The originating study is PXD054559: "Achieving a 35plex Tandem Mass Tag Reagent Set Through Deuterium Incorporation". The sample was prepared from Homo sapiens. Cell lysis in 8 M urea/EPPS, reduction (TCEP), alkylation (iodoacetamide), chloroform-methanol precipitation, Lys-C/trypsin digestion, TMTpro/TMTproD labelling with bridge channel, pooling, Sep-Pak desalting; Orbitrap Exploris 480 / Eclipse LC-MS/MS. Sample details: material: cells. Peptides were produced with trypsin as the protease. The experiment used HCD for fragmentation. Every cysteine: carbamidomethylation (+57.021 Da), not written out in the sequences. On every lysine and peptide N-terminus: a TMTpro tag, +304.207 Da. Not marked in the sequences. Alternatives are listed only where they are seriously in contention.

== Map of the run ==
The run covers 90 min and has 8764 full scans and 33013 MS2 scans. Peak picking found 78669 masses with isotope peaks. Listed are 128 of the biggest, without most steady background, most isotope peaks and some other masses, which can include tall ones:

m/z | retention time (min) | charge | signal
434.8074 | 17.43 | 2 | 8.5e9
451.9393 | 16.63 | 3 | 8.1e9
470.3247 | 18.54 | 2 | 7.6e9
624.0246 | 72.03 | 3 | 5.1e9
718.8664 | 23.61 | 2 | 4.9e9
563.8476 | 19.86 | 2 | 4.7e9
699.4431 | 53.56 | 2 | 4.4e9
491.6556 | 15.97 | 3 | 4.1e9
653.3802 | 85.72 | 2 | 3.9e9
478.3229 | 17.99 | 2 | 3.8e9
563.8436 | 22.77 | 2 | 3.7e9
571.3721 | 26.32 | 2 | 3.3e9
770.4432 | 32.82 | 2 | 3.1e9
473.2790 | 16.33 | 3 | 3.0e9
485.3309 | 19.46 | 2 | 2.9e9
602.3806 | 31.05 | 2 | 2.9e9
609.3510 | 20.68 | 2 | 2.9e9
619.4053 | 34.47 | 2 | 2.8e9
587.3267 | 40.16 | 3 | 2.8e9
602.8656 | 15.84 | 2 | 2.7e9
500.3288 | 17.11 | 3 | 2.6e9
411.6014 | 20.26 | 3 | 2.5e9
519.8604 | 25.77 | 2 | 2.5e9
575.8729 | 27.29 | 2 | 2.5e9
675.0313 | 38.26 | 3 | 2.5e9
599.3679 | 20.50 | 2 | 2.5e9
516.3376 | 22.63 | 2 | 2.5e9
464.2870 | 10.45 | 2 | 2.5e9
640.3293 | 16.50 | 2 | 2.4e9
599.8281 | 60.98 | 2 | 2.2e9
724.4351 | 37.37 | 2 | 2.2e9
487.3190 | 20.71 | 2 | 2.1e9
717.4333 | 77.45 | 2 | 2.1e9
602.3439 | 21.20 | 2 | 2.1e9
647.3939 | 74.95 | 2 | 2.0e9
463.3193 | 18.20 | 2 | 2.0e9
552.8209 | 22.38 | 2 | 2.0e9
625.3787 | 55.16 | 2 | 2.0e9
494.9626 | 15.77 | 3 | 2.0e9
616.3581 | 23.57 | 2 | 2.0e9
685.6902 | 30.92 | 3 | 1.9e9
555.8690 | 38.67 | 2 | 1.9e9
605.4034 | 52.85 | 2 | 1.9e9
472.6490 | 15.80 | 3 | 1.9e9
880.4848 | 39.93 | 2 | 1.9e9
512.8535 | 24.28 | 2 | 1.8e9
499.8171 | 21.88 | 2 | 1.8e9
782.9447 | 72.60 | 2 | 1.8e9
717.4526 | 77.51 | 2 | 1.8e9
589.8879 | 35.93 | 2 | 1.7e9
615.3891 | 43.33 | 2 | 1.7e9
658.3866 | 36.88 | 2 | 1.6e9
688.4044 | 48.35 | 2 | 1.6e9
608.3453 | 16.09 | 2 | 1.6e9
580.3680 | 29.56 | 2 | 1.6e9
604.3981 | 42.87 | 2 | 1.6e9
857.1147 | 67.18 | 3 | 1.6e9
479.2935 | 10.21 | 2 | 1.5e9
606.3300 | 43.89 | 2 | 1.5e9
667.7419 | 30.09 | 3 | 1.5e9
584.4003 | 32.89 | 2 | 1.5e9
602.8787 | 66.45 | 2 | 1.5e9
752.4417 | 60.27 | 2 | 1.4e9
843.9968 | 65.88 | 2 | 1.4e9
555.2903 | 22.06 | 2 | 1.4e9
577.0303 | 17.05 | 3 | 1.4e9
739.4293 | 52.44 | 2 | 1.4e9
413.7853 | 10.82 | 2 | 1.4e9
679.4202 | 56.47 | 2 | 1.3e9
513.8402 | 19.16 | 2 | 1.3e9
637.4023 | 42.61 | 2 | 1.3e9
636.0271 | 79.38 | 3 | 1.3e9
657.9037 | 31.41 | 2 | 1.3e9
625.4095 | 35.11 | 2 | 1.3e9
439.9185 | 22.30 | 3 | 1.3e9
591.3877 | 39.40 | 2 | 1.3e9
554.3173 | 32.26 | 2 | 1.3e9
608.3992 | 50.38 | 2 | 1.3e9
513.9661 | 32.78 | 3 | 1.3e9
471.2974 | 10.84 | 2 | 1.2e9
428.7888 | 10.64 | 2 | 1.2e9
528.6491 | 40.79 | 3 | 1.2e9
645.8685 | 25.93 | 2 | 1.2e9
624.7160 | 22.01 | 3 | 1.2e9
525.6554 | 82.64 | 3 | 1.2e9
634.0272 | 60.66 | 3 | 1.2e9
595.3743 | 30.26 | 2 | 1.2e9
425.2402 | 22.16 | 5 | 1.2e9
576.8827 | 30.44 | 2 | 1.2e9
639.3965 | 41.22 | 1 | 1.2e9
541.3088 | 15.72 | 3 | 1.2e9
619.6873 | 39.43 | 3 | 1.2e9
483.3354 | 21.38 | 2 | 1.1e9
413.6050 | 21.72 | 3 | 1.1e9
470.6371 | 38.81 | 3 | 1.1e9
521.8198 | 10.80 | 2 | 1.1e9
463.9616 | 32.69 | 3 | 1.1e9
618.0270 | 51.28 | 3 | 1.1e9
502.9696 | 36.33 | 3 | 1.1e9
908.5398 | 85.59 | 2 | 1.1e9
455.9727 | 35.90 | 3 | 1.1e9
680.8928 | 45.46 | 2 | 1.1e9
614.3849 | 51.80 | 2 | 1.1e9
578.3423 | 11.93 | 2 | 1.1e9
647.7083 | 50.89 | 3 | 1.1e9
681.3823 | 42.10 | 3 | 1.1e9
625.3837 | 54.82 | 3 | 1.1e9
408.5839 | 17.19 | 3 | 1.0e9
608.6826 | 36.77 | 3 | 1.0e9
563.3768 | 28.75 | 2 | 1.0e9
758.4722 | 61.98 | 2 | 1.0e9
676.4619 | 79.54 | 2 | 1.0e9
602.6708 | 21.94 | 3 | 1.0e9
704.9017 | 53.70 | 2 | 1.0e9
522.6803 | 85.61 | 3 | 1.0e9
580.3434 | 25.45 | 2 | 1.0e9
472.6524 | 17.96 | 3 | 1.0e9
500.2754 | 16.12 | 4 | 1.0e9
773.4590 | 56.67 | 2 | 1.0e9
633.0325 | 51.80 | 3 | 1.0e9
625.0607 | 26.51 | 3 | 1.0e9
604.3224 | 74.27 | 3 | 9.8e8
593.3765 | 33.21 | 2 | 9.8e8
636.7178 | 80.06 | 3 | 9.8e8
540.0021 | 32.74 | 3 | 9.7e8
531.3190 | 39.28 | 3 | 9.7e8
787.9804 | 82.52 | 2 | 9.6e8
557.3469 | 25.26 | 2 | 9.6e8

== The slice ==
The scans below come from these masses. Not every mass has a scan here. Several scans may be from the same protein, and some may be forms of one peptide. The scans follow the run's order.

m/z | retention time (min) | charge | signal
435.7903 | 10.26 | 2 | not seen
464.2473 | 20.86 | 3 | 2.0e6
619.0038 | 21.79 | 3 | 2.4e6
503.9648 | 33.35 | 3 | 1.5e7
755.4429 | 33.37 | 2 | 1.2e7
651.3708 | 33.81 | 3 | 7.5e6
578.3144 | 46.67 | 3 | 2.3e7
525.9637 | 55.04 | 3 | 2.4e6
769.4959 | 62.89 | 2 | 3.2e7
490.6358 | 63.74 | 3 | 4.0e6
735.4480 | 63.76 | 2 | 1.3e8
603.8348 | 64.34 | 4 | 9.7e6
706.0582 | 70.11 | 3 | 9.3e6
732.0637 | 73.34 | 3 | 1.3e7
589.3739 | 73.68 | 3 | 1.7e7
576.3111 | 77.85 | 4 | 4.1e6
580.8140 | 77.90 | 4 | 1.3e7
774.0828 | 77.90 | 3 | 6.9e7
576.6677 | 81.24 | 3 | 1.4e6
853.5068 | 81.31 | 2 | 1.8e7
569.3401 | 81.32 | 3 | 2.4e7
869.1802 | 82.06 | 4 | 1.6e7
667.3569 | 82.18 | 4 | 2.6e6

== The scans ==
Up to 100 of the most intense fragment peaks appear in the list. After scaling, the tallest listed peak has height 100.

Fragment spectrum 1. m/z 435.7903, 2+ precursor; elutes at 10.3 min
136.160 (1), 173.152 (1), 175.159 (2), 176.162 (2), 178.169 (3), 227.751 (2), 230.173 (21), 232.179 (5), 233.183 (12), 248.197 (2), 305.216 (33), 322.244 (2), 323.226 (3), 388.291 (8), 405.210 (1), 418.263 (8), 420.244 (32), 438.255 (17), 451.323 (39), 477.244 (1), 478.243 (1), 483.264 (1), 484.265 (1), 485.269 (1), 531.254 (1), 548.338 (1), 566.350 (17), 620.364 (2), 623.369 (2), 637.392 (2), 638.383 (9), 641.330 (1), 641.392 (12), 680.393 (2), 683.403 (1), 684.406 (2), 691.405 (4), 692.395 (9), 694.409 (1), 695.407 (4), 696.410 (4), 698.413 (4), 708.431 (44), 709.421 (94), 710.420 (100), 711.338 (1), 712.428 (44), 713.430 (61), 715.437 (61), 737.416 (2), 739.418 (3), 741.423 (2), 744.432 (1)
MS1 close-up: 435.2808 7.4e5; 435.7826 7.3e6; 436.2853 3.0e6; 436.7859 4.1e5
Fragment annotation: no ion series assigned
Candidate: no reliable match

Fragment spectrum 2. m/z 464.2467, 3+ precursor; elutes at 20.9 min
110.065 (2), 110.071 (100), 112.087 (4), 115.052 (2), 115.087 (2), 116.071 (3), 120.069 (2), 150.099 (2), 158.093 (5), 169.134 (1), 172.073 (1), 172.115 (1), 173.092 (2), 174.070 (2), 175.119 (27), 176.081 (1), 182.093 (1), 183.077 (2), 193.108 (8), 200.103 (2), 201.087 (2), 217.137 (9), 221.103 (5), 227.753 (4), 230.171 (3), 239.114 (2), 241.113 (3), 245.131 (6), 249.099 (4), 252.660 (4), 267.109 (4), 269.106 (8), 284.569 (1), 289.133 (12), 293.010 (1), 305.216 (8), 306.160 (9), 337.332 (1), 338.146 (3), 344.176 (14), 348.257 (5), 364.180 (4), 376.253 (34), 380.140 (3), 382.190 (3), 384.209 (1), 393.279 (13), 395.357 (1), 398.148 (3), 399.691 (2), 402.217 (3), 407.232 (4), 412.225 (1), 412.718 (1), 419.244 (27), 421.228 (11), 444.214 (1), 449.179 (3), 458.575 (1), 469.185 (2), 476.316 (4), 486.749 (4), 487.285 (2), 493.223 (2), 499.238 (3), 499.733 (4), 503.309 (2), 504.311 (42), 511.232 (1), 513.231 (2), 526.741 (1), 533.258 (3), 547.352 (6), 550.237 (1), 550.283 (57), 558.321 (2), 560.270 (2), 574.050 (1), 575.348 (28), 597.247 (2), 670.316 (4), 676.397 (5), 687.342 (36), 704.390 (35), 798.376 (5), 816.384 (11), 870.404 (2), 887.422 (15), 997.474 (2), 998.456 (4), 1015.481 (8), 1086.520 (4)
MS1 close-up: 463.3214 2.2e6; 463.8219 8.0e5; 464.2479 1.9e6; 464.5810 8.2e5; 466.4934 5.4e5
Fragment annotation:
y1 +R	175.119
y2 +M	306.160
y3 +L	419.244
y4 +M	550.283
y5 +H	687.342
y5++	344.176
y6 +E	816.384
y7 +A	887.422
y7++	444.214
y8 +Q	1015.481
b1 +A	376.253
b2 +Q	504.311
b3 +A	575.348
b4 +E	704.390
b5++ +H	421.228
b6++ +M	486.749
y1-NH3	158.093
y2-NH3	289.133
y3-NH3	402.217
y4-NH3	533.258
y5-NH3	670.316
y6-H2O	798.376
y6-H2O++	399.691
y7-NH3	870.404
y8-H2O	997.474
y8-NH3	998.456
y8-H2O++	499.238
y8-NH3++	499.733
b2-NH3	487.285
b3-NH3	558.321
b5-H2O++	412.225
b5-NH3++	412.718
a1	348.257
a2	476.316
a3	547.352
a4	676.397
precursor-NH3+++	458.575
AE-CO internal	173.092
AE-H2O internal	183.077
QA internal	200.103
AE internal	201.087
ML-CO internal	217.137
EH-CO internal	239.114
HM-CO internal	241.113
ML internal	245.131
EH-H2O internal	249.099
EH internal	267.109
HM internal	269.106
AEH internal	338.146
EHM-H2O internal	380.140
HML internal	382.190
EHM internal	398.148
AEHM internal	469.185
EHML internal	511.232
HMLM internal	513.231
immonium H	110.071
immonium R-NH3	112.087
cleaved tag	305.216
Candidate: AQAEHMLMR - 0.99
Protein: 1-phosphatidylinositol 4,5-bisphosphate phosphodiesterase gamma-1 (PLCG1, P19174)

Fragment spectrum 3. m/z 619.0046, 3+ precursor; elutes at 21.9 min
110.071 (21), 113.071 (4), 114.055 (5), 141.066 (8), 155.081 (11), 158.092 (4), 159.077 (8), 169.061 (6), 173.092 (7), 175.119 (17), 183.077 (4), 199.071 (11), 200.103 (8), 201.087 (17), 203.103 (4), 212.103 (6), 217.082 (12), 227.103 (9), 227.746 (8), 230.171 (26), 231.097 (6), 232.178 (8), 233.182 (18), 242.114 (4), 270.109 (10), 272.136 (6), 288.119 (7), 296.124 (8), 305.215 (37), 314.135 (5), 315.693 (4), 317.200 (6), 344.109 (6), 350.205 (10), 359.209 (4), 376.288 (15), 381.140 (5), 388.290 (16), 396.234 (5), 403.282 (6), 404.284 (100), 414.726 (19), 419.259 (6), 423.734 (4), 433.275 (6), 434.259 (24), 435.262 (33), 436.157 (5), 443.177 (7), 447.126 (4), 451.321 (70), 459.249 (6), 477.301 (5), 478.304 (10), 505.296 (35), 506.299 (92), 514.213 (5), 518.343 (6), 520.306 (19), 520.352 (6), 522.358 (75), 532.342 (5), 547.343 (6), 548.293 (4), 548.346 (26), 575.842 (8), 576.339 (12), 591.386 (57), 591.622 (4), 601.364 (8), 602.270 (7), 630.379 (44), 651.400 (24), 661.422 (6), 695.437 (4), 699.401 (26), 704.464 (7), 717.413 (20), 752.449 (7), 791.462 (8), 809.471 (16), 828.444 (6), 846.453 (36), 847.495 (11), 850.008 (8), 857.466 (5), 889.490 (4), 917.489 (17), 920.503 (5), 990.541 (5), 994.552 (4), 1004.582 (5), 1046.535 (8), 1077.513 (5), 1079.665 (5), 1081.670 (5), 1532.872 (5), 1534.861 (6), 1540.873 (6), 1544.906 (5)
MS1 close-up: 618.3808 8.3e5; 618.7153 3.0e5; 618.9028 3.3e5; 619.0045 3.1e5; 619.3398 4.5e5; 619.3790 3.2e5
Fragment annotation:
y1 +K	451.321
y2 +A	522.358
y3 +E	651.400
y4 +T	752.449
y5 +G	809.471
b1 +V	404.284
b3 +PE	630.379
b4 +S	717.413
b5 +E	846.453
b6 +A	917.489
b7 +E	1046.535
y3-H2O++	317.200
y5-H2O	791.462
y5-H2O++	396.234
y6-H2O	920.503
b4-H2O	699.401
b5-H2O	828.444
a1	376.288
SEA-H2O internal	270.109
SEA internal	288.119
PES-H2O internal	296.124
PES internal	314.135
PESE internal	443.177
PESEA internal	514.213
cleaved tag	305.215
Candidate: VPESEAEGTEAK - 0.99
Protein: EH domain-binding protein 1-like protein 1 (EHBP1L1, Q8N3D4)

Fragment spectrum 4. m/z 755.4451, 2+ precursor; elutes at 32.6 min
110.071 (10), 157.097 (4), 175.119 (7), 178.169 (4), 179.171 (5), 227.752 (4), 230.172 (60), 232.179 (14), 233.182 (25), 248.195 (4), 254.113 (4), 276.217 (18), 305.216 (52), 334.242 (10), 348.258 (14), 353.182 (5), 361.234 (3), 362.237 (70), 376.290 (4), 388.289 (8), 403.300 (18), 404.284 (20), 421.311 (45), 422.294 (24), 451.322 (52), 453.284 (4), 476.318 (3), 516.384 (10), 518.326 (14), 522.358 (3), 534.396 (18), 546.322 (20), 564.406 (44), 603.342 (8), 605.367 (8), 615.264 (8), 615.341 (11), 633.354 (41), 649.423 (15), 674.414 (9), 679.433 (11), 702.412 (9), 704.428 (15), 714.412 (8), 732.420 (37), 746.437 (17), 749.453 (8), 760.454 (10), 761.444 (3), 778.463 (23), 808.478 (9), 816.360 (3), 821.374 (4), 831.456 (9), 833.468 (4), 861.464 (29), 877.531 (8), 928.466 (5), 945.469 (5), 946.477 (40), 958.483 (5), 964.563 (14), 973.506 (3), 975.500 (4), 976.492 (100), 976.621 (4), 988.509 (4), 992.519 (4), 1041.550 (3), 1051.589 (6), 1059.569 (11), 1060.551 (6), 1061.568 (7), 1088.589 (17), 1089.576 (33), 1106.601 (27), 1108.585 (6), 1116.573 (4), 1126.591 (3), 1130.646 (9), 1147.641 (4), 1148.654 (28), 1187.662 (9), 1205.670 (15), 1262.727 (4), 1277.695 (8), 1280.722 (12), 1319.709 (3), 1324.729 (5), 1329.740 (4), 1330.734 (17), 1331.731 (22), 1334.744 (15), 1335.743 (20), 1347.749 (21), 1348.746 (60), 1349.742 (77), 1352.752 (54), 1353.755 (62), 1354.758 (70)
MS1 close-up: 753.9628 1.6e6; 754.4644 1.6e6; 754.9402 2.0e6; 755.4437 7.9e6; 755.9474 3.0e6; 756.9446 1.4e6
Fragment annotation:
y1 +K	451.322
y3 +EV	679.433
y4 +E	808.478
y7 +NSP	1106.601
b1 +V	404.284
b2 +N	518.326
b3 +S	605.367
b4 +P	702.412
b5 +E	831.456
b7 +EV	1059.569
y7-H2O	1088.589
y7-NH3	1089.576
b7-H2O	1041.550
a1	376.290
a4	674.414
precursor-H2O++	746.437
cleaved tag	305.216
Candidate: VNSPEEVK - 0.90
Protein: Carbohydrate sulfotransferase 2 (CHST2, Q9Y4C5)

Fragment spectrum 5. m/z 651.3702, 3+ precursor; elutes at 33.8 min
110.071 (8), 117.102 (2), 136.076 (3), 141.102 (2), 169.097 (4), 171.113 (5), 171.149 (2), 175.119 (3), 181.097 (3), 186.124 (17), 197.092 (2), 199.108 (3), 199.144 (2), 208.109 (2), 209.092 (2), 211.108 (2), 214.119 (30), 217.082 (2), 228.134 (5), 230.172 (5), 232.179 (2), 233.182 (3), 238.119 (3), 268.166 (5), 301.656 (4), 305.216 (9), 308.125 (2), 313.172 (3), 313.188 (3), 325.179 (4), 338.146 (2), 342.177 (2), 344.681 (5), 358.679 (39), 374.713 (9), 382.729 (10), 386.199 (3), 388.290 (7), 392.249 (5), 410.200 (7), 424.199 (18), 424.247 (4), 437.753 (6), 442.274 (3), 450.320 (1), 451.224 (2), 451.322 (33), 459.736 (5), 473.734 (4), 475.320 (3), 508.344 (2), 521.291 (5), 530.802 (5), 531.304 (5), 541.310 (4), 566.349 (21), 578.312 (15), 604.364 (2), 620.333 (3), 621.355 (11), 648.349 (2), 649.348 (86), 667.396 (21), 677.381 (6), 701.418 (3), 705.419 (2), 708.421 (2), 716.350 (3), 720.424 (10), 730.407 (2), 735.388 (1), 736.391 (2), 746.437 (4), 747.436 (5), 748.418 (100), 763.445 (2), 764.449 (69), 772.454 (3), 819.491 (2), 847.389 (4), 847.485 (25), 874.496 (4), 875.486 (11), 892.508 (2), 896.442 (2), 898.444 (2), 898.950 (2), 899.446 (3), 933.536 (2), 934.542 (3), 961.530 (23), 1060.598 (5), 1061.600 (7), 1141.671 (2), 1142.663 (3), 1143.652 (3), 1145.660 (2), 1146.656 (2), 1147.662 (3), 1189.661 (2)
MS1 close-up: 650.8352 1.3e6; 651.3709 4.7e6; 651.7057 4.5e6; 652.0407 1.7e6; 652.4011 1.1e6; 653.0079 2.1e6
Fragment annotation:
y1 +K	451.322
y2 +D	566.349
y3 +T	667.396
y4 +P	764.449
y4++	382.729
y5 +Q	892.508
b1 +S	392.249
b2 +E	521.291
b3 +G	578.312
b4 +A	649.348
b5 +V	748.418
b6 +V	847.485
b7 +N	961.530
b8 +V	1060.598
y4-H2O	746.437
y5-H2O	874.496
y5-NH3	875.486
y5-H2O++	437.753
b5-H2O	730.407
a4	621.355
a5	720.424
a6	819.491
a7	933.536
AV internal	171.113
VV-CO internal	171.149
PT-H2O internal	181.097
VN-CO internal	186.124
PT internal	199.108
VV internal	199.144
VN internal	214.119
TD internal	217.082
VQ internal	228.134
VVN internal	313.188
NVQ internal	342.177
cleaved tag	305.216
Candidate: SEGAVVNVQPTDK - 0.99
Protein: Immunoglobulin superfamily member 3 (IGSF3, O75054)

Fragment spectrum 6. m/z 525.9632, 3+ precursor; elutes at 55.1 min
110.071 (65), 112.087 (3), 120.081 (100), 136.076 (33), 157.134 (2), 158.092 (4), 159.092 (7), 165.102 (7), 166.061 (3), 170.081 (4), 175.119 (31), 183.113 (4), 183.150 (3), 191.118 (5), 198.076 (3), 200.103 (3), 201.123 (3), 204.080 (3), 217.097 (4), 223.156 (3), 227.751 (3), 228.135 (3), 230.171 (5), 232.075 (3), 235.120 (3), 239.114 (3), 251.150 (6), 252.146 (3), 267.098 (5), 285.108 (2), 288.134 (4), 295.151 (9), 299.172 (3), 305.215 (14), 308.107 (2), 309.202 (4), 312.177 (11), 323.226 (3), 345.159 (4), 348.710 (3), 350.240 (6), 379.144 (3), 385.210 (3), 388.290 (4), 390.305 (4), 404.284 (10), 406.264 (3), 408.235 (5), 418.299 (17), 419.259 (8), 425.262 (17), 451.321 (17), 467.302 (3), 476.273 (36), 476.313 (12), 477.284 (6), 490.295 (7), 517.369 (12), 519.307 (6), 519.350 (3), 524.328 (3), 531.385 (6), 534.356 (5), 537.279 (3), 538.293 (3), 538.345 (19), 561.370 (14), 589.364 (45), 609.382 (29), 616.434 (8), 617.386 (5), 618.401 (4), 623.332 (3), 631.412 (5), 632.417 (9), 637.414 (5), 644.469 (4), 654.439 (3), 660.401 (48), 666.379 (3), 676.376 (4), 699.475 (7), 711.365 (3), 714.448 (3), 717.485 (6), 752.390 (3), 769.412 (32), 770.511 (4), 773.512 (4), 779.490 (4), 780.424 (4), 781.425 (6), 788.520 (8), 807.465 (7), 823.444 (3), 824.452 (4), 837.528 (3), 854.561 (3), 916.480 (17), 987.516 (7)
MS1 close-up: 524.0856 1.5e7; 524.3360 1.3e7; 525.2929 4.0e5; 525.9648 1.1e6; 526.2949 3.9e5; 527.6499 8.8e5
Fragment annotation:
y1 +R	175.119
y2 +H	312.177
y3 +L	425.262
y4 +I	538.345
y5 +A	609.382
y6 +C	769.412
y6++	385.210
y7 +F	916.480
y8 +A	987.516
b1 +N	419.259
b2 +G	476.273
b3 +L	589.364
b4 +A	660.401
b5 +F	807.465
y1-NH3	158.092
y2-NH3	295.151
y3-NH3	408.235
y6-NH3	752.390
a3	561.370
CA-CO internal	204.080
LH-CO internal	223.156
CA internal	232.075
LH internal	251.150
FC internal	308.107
CAI internal	345.159
AFC internal	379.144
immonium H	110.071
immonium R-NH3	112.087
immonium F	120.081
cleaved tag	305.215
Candidate: NGLAFCAILHR - 0.99
Protein: EH domain-binding protein 1-like protein 1 (EHBP1L1, Q8N3D4)

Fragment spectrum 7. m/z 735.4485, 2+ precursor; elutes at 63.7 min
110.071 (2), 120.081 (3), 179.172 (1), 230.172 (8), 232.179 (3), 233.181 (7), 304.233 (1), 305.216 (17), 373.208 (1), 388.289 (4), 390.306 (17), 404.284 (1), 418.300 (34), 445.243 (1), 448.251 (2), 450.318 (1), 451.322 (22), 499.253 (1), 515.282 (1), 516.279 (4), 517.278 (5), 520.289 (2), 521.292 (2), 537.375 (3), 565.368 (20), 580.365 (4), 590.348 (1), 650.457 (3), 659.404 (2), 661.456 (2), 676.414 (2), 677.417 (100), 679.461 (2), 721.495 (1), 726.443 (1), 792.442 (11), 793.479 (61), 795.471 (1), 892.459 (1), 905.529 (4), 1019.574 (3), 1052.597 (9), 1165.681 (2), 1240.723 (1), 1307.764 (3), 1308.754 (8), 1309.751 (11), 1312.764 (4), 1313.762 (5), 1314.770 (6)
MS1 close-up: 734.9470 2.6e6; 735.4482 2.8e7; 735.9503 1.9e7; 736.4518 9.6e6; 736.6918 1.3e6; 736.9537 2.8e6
Fragment annotation:
y1 +K	451.322
y2 +E	580.365
y3 +P	677.417
y4 +D	792.442
y5 +L	905.529
y6 +F	1052.597
b1 +I	418.300
b2 +F	565.368
b4 +LD	793.479
b6 +PE	1019.574
y3-H2O	659.404
a1	390.306
a2	537.375
a3	650.457
precursor-H2O++	726.443
immonium F	120.081
cleaved tag	305.216
Candidate: IFLDPEK - 0.99
Protein: Procollagen-lysine,2-oxoglutarate 5-dioxygenase 1 (PLOD1, Q02809)

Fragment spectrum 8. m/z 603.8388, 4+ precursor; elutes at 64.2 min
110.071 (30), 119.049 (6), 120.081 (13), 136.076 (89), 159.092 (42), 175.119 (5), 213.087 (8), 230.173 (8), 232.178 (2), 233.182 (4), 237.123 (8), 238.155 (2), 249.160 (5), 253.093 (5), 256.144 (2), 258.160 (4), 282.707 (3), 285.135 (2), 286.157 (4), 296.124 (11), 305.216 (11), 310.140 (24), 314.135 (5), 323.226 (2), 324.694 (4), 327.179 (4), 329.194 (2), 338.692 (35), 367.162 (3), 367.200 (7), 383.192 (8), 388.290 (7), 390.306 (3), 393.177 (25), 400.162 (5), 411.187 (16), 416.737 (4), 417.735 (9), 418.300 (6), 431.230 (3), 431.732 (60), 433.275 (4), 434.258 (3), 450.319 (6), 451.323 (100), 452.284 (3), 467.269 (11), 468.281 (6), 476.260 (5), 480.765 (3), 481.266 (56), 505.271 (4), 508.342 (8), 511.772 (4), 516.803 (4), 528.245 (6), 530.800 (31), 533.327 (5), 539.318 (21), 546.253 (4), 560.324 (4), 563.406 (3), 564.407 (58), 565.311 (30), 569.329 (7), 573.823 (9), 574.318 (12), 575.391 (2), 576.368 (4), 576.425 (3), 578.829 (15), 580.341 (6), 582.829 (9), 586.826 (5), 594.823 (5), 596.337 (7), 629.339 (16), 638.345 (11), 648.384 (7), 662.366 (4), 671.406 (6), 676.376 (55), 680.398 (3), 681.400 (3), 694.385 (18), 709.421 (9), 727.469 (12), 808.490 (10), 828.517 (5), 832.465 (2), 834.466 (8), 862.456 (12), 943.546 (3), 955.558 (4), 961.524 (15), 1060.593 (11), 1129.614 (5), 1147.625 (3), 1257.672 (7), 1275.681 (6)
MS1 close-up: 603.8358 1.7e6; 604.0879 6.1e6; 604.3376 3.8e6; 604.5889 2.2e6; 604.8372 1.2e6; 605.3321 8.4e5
Fragment annotation:
y1 +K	451.323
y2 +L	564.407
y2++	282.707
y3 +Y	727.469
y4 +T	828.517
y5 +D	943.546
y7++ +PP	569.329
b1 +Y	468.281
b2 +A	539.318
b3 +H	676.376
b3++	338.692
b4 +W	862.456
b4++	431.732
b5 +V	961.524
b5++	481.266
b6 +V	1060.593
b6++	530.800
b7 +S	1147.625
b7++	574.318
b8 +Q	1275.681
b8++	638.345
y7-H2O++	560.324
b7-H2O	1129.614
b7-H2O++	565.311
b8-H2O	1257.672
b8-H2O++	629.339
a3	648.384
a4	834.466
PD internal	213.087
WV-CO internal	258.160
WV internal	286.157
PDT-H2O internal	296.124
PPD internal	310.140
PDT internal	314.135
PPDT internal	411.187
immonium H	110.071
immonium Y	136.076
immonium W	159.092
cleaved tag	305.216
Candidate: YAHWVVSQPPDTYLK - 0.99
Protein: Transportin-1 (TNPO1, Q92973)

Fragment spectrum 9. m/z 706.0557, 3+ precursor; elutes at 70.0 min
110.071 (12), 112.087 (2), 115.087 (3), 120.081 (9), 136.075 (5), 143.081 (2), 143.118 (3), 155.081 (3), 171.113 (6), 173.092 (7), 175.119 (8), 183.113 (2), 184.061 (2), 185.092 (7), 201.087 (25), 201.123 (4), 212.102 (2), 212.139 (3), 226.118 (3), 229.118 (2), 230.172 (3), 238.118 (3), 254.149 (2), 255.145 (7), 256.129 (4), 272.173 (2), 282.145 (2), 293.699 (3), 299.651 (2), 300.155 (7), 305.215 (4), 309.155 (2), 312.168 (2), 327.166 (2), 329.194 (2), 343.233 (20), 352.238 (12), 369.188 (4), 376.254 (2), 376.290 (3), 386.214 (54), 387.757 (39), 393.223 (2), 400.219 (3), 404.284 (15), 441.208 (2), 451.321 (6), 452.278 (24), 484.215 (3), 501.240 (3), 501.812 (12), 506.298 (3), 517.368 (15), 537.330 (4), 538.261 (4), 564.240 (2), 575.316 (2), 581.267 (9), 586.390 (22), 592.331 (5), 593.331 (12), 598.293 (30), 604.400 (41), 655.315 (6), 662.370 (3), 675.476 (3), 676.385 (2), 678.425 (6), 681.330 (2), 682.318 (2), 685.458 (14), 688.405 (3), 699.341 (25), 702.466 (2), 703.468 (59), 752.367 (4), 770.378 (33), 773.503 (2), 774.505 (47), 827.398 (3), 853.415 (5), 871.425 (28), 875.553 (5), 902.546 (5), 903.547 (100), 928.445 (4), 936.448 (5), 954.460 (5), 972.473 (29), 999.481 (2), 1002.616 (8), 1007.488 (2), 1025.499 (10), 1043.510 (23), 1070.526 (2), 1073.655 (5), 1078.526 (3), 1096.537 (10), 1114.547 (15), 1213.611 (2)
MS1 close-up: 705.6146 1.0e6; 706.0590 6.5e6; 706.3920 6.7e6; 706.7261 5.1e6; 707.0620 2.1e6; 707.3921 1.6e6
Fragment annotation:
y1 +R	175.119
y2 +P	272.173
y3 +G	329.194
y4 +G	386.214
y5 +D	501.240
y6 +P	598.293
y6++	299.651
y7 +T	699.341
y8 +A	770.378
y9 +T	871.425
y10 +T	972.473
y11 +A	1043.510
y12 +A	1114.547
y13 +V	1213.611
b1 +V	404.284
b2 +L	517.368
b3 +S	604.400
b4 +V	703.468
b5 +A	774.505
b6 +E	903.547
b7 +V	1002.616
b8 +A	1073.655
y2-NH3	255.145
y3-NH3	312.168
y4-NH3	369.188
y5-NH3	484.215
y6-NH3	581.267
y7-H2O	681.330
y7-NH3	682.318
y8-H2O	752.367
y9-H2O	853.415
y10-H2O	954.460
y11-H2O	1025.499
y12-H2O	1096.537
b3-H2O	586.390
b4-H2O	685.458
a1	376.290
a4	675.476
a6	875.553
AA-CO internal	115.087
AA internal	143.081
VA-CO internal	143.118
GP internal	155.081
VA internal	171.113
AT internal	173.092
LS-H2O internal	183.113
AE internal	201.087
LS internal	201.123
GGP internal	212.102
EV internal	229.118
VAE-H2O internal	282.145
VAE internal	300.155
immonium R-NH3	112.087
cleaved tag	305.215
Candidate: VLSVAEVAATTATPDGGPR - 0.99
Protein: N-alpha-acetyltransferase 30 (NAA30, Q147X3)

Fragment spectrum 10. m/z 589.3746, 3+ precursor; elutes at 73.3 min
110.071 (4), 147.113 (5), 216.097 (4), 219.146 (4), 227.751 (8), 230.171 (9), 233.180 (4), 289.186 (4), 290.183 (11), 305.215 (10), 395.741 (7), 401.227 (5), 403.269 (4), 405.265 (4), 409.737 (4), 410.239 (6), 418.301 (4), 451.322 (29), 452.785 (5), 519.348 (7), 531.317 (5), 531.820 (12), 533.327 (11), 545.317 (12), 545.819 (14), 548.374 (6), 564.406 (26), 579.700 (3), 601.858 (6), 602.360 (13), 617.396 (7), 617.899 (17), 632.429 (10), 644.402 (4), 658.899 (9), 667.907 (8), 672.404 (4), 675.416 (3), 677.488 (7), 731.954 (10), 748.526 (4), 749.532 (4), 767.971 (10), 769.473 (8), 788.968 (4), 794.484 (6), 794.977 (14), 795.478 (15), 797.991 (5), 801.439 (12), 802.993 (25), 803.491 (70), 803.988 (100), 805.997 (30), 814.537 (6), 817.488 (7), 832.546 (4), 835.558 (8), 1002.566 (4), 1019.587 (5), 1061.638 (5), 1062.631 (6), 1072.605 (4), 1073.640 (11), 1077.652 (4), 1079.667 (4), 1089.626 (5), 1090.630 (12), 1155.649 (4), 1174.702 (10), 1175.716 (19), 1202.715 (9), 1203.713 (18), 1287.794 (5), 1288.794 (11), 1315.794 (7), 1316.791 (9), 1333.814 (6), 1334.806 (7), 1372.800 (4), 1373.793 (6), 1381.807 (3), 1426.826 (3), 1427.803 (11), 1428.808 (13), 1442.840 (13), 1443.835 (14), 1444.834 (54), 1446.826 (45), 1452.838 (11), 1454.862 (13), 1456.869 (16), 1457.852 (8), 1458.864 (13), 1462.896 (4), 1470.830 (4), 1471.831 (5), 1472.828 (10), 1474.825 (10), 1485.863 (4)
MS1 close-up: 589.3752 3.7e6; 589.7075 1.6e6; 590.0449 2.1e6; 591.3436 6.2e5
Fragment annotation:
y1 +K	451.322
y2 +L	564.406
y3 +I	677.488
y4 +A	748.526
y5 +S	835.558
y8++ +REI	617.396
b1 +I	418.301
b2 +D	533.327
b4++ +RE	409.737
b7 +ISA	1089.626
b7++	545.317
b8 +I	1202.715
b8++	601.858
b9 +L	1315.794
b3-NH3	672.404
b4-NH3	801.439
b4-NH3++	401.227
b7-NH3	1072.605
a9	1287.794
cleaved tag	305.215
b7++ iso1	545.819
b9 iso1	1316.791
Candidate: IDREISAILK - 0.99
Protein: Carboxymethylenebutenolidase homolog (CMBL, Q96DG6)

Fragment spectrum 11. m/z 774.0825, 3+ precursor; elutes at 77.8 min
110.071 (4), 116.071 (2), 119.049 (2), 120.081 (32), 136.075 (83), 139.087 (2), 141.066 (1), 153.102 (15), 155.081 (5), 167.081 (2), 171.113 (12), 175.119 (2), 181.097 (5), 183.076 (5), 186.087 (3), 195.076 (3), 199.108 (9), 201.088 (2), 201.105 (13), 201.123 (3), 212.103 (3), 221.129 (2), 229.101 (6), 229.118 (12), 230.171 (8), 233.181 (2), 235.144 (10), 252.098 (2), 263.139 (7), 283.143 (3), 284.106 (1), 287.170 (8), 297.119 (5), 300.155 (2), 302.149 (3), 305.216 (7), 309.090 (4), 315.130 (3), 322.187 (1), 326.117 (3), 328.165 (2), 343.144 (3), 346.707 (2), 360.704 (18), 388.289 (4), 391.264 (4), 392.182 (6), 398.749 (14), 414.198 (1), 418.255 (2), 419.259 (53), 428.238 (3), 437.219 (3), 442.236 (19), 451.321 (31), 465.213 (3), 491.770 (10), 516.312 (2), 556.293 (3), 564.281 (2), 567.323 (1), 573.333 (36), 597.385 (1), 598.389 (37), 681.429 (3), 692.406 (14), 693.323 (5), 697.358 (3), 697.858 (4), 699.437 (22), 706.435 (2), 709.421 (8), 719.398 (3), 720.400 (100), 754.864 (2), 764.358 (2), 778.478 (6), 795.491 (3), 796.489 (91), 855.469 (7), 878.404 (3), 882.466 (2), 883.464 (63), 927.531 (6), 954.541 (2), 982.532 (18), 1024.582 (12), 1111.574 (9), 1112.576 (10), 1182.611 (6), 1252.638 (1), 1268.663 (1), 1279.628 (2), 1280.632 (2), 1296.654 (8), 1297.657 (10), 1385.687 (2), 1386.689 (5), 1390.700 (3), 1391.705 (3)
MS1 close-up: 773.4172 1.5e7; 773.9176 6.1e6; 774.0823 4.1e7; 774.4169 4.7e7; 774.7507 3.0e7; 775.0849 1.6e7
Fragment annotation:
y1 +K	451.321
y2 +F	598.389
y3 +T	699.437
y4 +P	796.489
y4++	398.749
y5 +M	927.531
y6 +P	1024.582
y10++	719.398
b1 +N	419.259
b2 +P	516.312
b3 +G	573.333
b4 +F	720.400
b5 +Y	883.464
b6 +V	982.532
b7 +E	1111.574
b8 +A	1182.611
b9 +N	1296.654
y3-H2O	681.429
y4-H2O	778.478
b9-NH3	1279.628
a1	391.264
a4	692.406
a5	855.469
a6	954.541
a9	1268.663
PG internal	155.081
PT-CO internal	171.113
PT-H2O internal	181.097
EA-H2O internal	183.076
AN internal	186.087
PT internal	199.108
EA internal	201.088
PM-CO internal	201.105
VE-CO internal	201.123
NP internal	212.103
PM internal	229.101
VE internal	229.118
YV-CO internal	235.144
YV internal	263.139
ANP internal	283.143
EAN-H2O internal	297.119
VEA internal	300.155
PGF internal	302.149
EAN internal	315.130
NPM internal	343.144
YVE internal	392.182
VEAN internal	414.198
PGFY internal	465.213
PGFYV internal	564.281
PGFYVE internal	693.323
immonium F	120.081
immonium Y	136.075
cleaved tag	305.216
b7 iso1	1112.576
b9-NH3 iso1	1280.632
b9 iso1	1297.657
Candidate: NPGFYVEANPMPTFK - 0.99
Protein: 1-phosphatidylinositol 4,5-bisphosphate phosphodiesterase gamma-1 (PLCG1, P19174)

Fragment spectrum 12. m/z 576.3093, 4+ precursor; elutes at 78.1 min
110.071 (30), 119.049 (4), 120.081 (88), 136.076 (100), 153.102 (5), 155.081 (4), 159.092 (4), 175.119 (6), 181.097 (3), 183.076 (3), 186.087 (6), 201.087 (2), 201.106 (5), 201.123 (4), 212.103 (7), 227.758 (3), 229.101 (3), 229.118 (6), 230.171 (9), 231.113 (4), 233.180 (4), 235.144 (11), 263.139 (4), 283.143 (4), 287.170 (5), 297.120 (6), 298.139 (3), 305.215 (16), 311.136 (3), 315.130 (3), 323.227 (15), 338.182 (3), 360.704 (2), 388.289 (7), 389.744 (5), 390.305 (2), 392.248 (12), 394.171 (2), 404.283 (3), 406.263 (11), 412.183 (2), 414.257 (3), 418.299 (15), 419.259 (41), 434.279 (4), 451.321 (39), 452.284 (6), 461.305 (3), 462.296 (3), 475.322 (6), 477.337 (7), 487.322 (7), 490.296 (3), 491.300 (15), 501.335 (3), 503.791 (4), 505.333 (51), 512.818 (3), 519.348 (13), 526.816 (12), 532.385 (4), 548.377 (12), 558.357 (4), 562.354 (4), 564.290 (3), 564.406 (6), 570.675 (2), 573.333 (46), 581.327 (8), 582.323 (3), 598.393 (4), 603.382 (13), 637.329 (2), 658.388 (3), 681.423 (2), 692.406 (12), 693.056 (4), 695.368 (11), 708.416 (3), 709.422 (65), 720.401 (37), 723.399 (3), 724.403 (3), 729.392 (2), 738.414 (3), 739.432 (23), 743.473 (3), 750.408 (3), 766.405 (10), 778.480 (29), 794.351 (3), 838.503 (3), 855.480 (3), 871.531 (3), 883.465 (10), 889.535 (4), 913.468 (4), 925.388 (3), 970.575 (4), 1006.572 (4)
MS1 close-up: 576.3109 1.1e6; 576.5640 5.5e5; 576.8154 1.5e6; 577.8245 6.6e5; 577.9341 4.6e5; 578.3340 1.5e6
Compared with scan 11, this peptide measures about 18.02 Da lighter. Shared peaks include that scan's b1, b3, b4, b5, y1 and y2. Shifted by that mass, divided by the ion's charge: scan 11's y3 to 681.423, y4 to 778.480, y4++ to 389.744, y6 to 1006.572.
Fragment annotation:
y1 +K	451.321
y2 +F	598.393
y3 +T(-18.01)	681.423
y4 +P	778.480
y4++	389.744
y6 +PM	1006.572
y6++	503.791
b1 +N	419.259
b3 +PG	573.333
b4 +F	720.401
b5 +Y	883.465
a4	692.406
PT(-18.01)-CO internal	153.102
PG internal	155.081
PT(-18.01) internal	181.097
EA-H2O internal	183.076
AN internal	186.087
EA internal	201.087
PM-CO internal	201.106
VE-CO internal	201.123
NP internal	212.103
PM internal	229.101
VE internal	229.118
T(-18.01)F internal	231.113
YV-CO internal	235.144
YV internal	263.139
ANP internal	283.143
EAN-H2O internal	297.120
EAN internal	315.130
EANP internal	412.183
immonium F	120.081
immonium Y	136.076
cleaved tag	305.215
Candidate: NPGFYVEANPMPT(-18.01)FK - 0.90
Protein: 1-phosphatidylinositol 4,5-bisphosphate phosphodiesterase gamma-1 (PLCG1, P19174)

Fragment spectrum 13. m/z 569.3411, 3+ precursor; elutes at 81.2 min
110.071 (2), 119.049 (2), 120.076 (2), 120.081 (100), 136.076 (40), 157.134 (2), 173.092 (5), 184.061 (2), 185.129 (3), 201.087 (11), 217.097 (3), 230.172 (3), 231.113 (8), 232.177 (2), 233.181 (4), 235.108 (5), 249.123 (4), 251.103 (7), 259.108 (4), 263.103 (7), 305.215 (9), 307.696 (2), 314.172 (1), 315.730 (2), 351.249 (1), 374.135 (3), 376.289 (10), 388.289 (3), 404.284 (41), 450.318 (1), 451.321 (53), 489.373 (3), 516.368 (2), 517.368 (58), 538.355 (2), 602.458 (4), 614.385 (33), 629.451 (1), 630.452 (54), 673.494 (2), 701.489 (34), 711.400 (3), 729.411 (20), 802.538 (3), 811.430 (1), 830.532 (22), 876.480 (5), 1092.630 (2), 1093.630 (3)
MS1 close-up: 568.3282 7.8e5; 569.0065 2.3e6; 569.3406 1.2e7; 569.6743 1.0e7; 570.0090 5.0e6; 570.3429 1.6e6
Fragment annotation:
y1 +K	451.321
y2 +Y	614.385
y2++	307.696
y3 +D	729.411
y4 +F	876.480
b1 +V	404.284
b2 +I	517.368
b3 +L	630.452
b4 +A	701.489
b5 +E	830.532
b7 +FD	1092.630
y3-H2O	711.400
a1	376.289
a2	489.373
a3	602.458
a4	673.494
a5	802.538
LA-CO internal	157.134
AE-CO internal	173.092
LA internal	185.129
AE internal	201.087
FD-CO internal	235.108
FD internal	263.103
LAE internal	314.172
immonium F	120.081
immonium Y	136.076
cleaved tag	305.215
b7 iso1	1093.630
Candidate: VILAEFDYK - 0.99
Protein: Sulfide:quinone oxidoreductase, mitochondrial (SQOR, Q9Y6N5)

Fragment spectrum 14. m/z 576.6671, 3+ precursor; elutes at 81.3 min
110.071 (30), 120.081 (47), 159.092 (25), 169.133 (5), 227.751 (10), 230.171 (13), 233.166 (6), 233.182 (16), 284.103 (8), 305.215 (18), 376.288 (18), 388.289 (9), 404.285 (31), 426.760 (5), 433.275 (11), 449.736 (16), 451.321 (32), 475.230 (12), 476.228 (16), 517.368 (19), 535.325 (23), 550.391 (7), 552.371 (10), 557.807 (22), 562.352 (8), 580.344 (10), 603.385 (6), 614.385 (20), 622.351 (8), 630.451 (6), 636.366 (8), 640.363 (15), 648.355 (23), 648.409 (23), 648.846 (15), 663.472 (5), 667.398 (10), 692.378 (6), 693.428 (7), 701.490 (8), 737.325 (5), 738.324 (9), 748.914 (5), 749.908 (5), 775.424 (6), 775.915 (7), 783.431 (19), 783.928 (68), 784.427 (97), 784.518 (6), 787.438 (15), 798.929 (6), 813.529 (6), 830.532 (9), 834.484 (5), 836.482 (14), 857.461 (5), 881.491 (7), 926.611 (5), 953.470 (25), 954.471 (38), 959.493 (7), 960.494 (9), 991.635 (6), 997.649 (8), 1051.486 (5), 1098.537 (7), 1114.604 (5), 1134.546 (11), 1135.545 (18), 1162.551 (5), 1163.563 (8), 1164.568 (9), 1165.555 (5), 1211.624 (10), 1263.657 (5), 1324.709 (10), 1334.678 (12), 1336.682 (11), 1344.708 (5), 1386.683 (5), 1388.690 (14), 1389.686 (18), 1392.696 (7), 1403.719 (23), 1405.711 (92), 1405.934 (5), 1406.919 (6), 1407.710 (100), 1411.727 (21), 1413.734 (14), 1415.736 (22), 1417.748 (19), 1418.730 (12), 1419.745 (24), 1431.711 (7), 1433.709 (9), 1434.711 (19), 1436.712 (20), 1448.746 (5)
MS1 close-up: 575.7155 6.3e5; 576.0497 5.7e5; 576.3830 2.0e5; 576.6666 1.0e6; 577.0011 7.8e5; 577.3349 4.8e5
Against scan 13, the neutral mass is about 21.98 Da heavier. Shared peaks include that scan's b1, b2, b3, b4, b5, y1 and y2. Moved by the same mass: scan 13's b7 to 1114.604.
Fragment annotation:
y1 +K	451.321
y2 +Y	614.385
y4++ +FD(+21.98)	449.736
y6 +AE	1098.537
y7 +L	1211.624
y8 +I	1324.709
b1 +V	404.285
b2 +I	517.368
b3 +L	630.451
b4 +A	701.490
b5 +E	830.532
b7 +FD(+21.98)	1114.604
a1	376.288
immonium F	120.081
cleaved tag	305.215
Candidate: VILAEFDYK with a sodium ion in place of a proton (+21.982 Da) (unlocalised) - 0.75
Protein: Sulfide:quinone oxidoreductase, mitochondrial (SQOR, Q9Y6N5), if the peptide is right

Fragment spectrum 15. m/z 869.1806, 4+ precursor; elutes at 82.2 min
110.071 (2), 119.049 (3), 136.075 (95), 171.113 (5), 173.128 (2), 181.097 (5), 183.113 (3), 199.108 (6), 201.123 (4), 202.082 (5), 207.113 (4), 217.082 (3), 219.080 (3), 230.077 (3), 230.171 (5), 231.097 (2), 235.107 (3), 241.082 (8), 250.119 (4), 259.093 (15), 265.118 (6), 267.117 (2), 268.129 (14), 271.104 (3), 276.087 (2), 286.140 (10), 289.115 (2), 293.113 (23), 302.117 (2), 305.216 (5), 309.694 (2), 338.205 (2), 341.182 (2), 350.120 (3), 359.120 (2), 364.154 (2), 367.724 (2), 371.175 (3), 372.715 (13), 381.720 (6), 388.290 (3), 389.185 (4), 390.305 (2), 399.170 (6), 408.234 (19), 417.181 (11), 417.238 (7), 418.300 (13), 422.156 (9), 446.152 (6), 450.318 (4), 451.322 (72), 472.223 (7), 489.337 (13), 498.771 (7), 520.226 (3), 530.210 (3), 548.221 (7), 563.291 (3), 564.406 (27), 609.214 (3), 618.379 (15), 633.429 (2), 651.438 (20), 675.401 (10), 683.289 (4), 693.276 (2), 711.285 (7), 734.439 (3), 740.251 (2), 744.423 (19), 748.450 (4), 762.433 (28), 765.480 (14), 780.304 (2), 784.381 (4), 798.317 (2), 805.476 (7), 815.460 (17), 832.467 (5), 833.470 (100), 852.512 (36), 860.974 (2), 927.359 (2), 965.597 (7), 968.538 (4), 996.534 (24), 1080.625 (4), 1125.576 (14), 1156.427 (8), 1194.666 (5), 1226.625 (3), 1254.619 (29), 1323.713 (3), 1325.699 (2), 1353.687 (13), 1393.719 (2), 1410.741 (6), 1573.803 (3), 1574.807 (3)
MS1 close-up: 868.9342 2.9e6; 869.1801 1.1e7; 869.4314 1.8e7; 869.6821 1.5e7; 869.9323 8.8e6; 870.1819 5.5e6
Fragment annotation:
y1 +K	451.322
y2 +I	564.406
y3 +S	651.438
y4 +N	765.480
y5 +S	852.512
y6 +I	965.597
y7 +D	1080.625
y8 +N	1194.666
y9 +E	1323.713
y10 +S	1410.741
y11 +Y	1573.803
b1 +L	418.300
b2 +A	489.337
b3 +E	618.379
b4 +G	675.401
b5 +S	762.433
b6 +A	833.470
b7 +Y	996.534
b8 +E	1125.576
b9 +E	1254.619
b10 +V	1353.687
y3-H2O	633.429
y4-NH3	748.450
y10-NH3	1393.719
b5-H2O	744.423
b6-H2O	815.460
a1	390.305
a5	734.439
a6	805.476
a7	968.538
a9	1226.625
a10	1325.699
PT-CO internal	171.113
IS-CO internal	173.128
PT-H2O internal	181.097
IS-H2O internal	183.113
PT internal	199.108
IS internal	201.123
SN internal	202.082
AY-CO internal	207.113
SE internal	217.082
SM internal	219.080
ND internal	230.077
EE-CO internal	231.097
AY internal	235.107
EE-H2O internal	241.082
EE internal	259.093
YE-CO internal	265.118
PTS-H2O internal	268.129
SNS-H2O internal	271.104
PTS internal	286.140
SNS internal	289.115
YE internal	293.113
SMM internal	350.120
END internal	359.120
AYE internal	364.154
PTSM internal	417.181
YEE internal	422.156
SEND internal	446.152
PTSMM internal	548.221
PTSMMY internal	711.285
immonium Y	136.075
cleaved tag	305.216
y11 iso1	1574.807
Candidate: LAEGSAYEEVPTSMMYSENDISNSIK - 0.99
Protein: 1-phosphatidylinositol 4,5-bisphosphate phosphodiesterase gamma-1 (PLCG1, P19174)

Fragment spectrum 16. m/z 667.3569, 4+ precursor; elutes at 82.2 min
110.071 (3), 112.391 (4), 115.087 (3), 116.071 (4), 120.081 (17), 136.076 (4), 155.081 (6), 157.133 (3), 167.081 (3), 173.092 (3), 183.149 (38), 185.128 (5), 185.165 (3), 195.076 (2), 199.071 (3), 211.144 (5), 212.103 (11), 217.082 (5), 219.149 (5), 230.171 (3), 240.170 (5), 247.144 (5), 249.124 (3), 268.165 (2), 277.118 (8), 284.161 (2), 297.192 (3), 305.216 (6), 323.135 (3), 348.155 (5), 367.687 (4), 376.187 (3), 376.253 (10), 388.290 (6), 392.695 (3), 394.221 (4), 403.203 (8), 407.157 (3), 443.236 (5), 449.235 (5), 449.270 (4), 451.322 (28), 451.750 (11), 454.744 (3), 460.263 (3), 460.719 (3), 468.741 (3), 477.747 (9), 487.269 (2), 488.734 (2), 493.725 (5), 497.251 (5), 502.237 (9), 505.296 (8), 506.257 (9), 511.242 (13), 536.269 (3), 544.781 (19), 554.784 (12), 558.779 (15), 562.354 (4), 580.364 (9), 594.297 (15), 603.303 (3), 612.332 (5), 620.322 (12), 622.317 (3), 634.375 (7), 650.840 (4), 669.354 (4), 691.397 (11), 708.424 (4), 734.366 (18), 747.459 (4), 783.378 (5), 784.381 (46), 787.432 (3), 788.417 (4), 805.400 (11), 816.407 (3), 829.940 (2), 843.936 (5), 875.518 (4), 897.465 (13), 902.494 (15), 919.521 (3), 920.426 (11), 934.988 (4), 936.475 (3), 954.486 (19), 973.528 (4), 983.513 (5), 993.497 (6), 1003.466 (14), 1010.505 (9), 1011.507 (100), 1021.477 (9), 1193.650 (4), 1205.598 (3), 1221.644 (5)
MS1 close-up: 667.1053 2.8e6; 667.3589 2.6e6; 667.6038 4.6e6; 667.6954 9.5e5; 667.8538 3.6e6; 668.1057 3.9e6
Fragment annotation: no ion series assigned
Candidate: not identified

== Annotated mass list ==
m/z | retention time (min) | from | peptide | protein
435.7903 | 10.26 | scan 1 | unknown | -
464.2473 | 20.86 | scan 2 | AQAEHMLMR | PLCG1
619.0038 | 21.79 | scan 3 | VPESEAEGTEAK | EHBP1L1
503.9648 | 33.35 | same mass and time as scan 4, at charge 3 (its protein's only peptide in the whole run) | VNSPEEVK | CHST2 (rests on one peptide)
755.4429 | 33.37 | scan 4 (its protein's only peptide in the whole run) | VNSPEEVK | CHST2 (rests on one peptide)
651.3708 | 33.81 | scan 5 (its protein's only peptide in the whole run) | SEGAVVNVQPTDK | IGSF3 (rests on one peptide)
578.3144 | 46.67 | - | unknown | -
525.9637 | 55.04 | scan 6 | NGLAFCAILHR | EHBP1L1
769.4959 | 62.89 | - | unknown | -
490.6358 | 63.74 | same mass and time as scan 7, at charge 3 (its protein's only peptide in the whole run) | IFLDPEK | PLOD1 (rests on one peptide)
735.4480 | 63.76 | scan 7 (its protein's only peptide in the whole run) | IFLDPEK | PLOD1 (rests on one peptide)
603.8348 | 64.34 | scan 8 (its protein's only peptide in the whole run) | YAHWVVSQPPDTYLK | TNPO1 (rests on one peptide)
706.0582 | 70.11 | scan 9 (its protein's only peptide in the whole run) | VLSVAEVAATTATPDGGPR | NAA30 (rests on one peptide)
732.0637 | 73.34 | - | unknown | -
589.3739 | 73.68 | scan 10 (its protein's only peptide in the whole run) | IDREISAILK | CMBL (rests on one peptide)
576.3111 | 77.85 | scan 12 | NPGFYVEANPMPT(-18.01)FK | PLCG1
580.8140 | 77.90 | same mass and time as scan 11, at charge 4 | NPGFYVEANPMPTFK | PLCG1
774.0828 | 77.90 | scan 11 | NPGFYVEANPMPTFK | PLCG1
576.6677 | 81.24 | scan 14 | VILAEFDYK with a sodium ion in place of a proton (+21.982 Da) (unlocalised) (uncertain) | SQOR, if the peptide is right
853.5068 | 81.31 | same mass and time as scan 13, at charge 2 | VILAEFDYK | SQOR
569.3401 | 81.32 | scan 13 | VILAEFDYK | SQOR
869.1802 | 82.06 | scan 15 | LAEGSAYEEVPTSMMYSENDISNSIK | PLCG1
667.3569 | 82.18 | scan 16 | unknown | -

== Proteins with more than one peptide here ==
- Scans 2, 11, 12 and 15: 3 peptides of 1-phosphatidylinositol 4,5-bisphosphate phosphodiesterase gamma-1 (PLCG1, P19174). These scans cover residues 466-491, 676-684 and 779-793 of its 1290 residues.
- Scans 3 and 6: 2 peptides of EH domain-binding protein 1-like protein 1 (EHBP1L1, Q8N3D4). These scans cover residues 711-722 and 1068-1078 of its 1523 residues.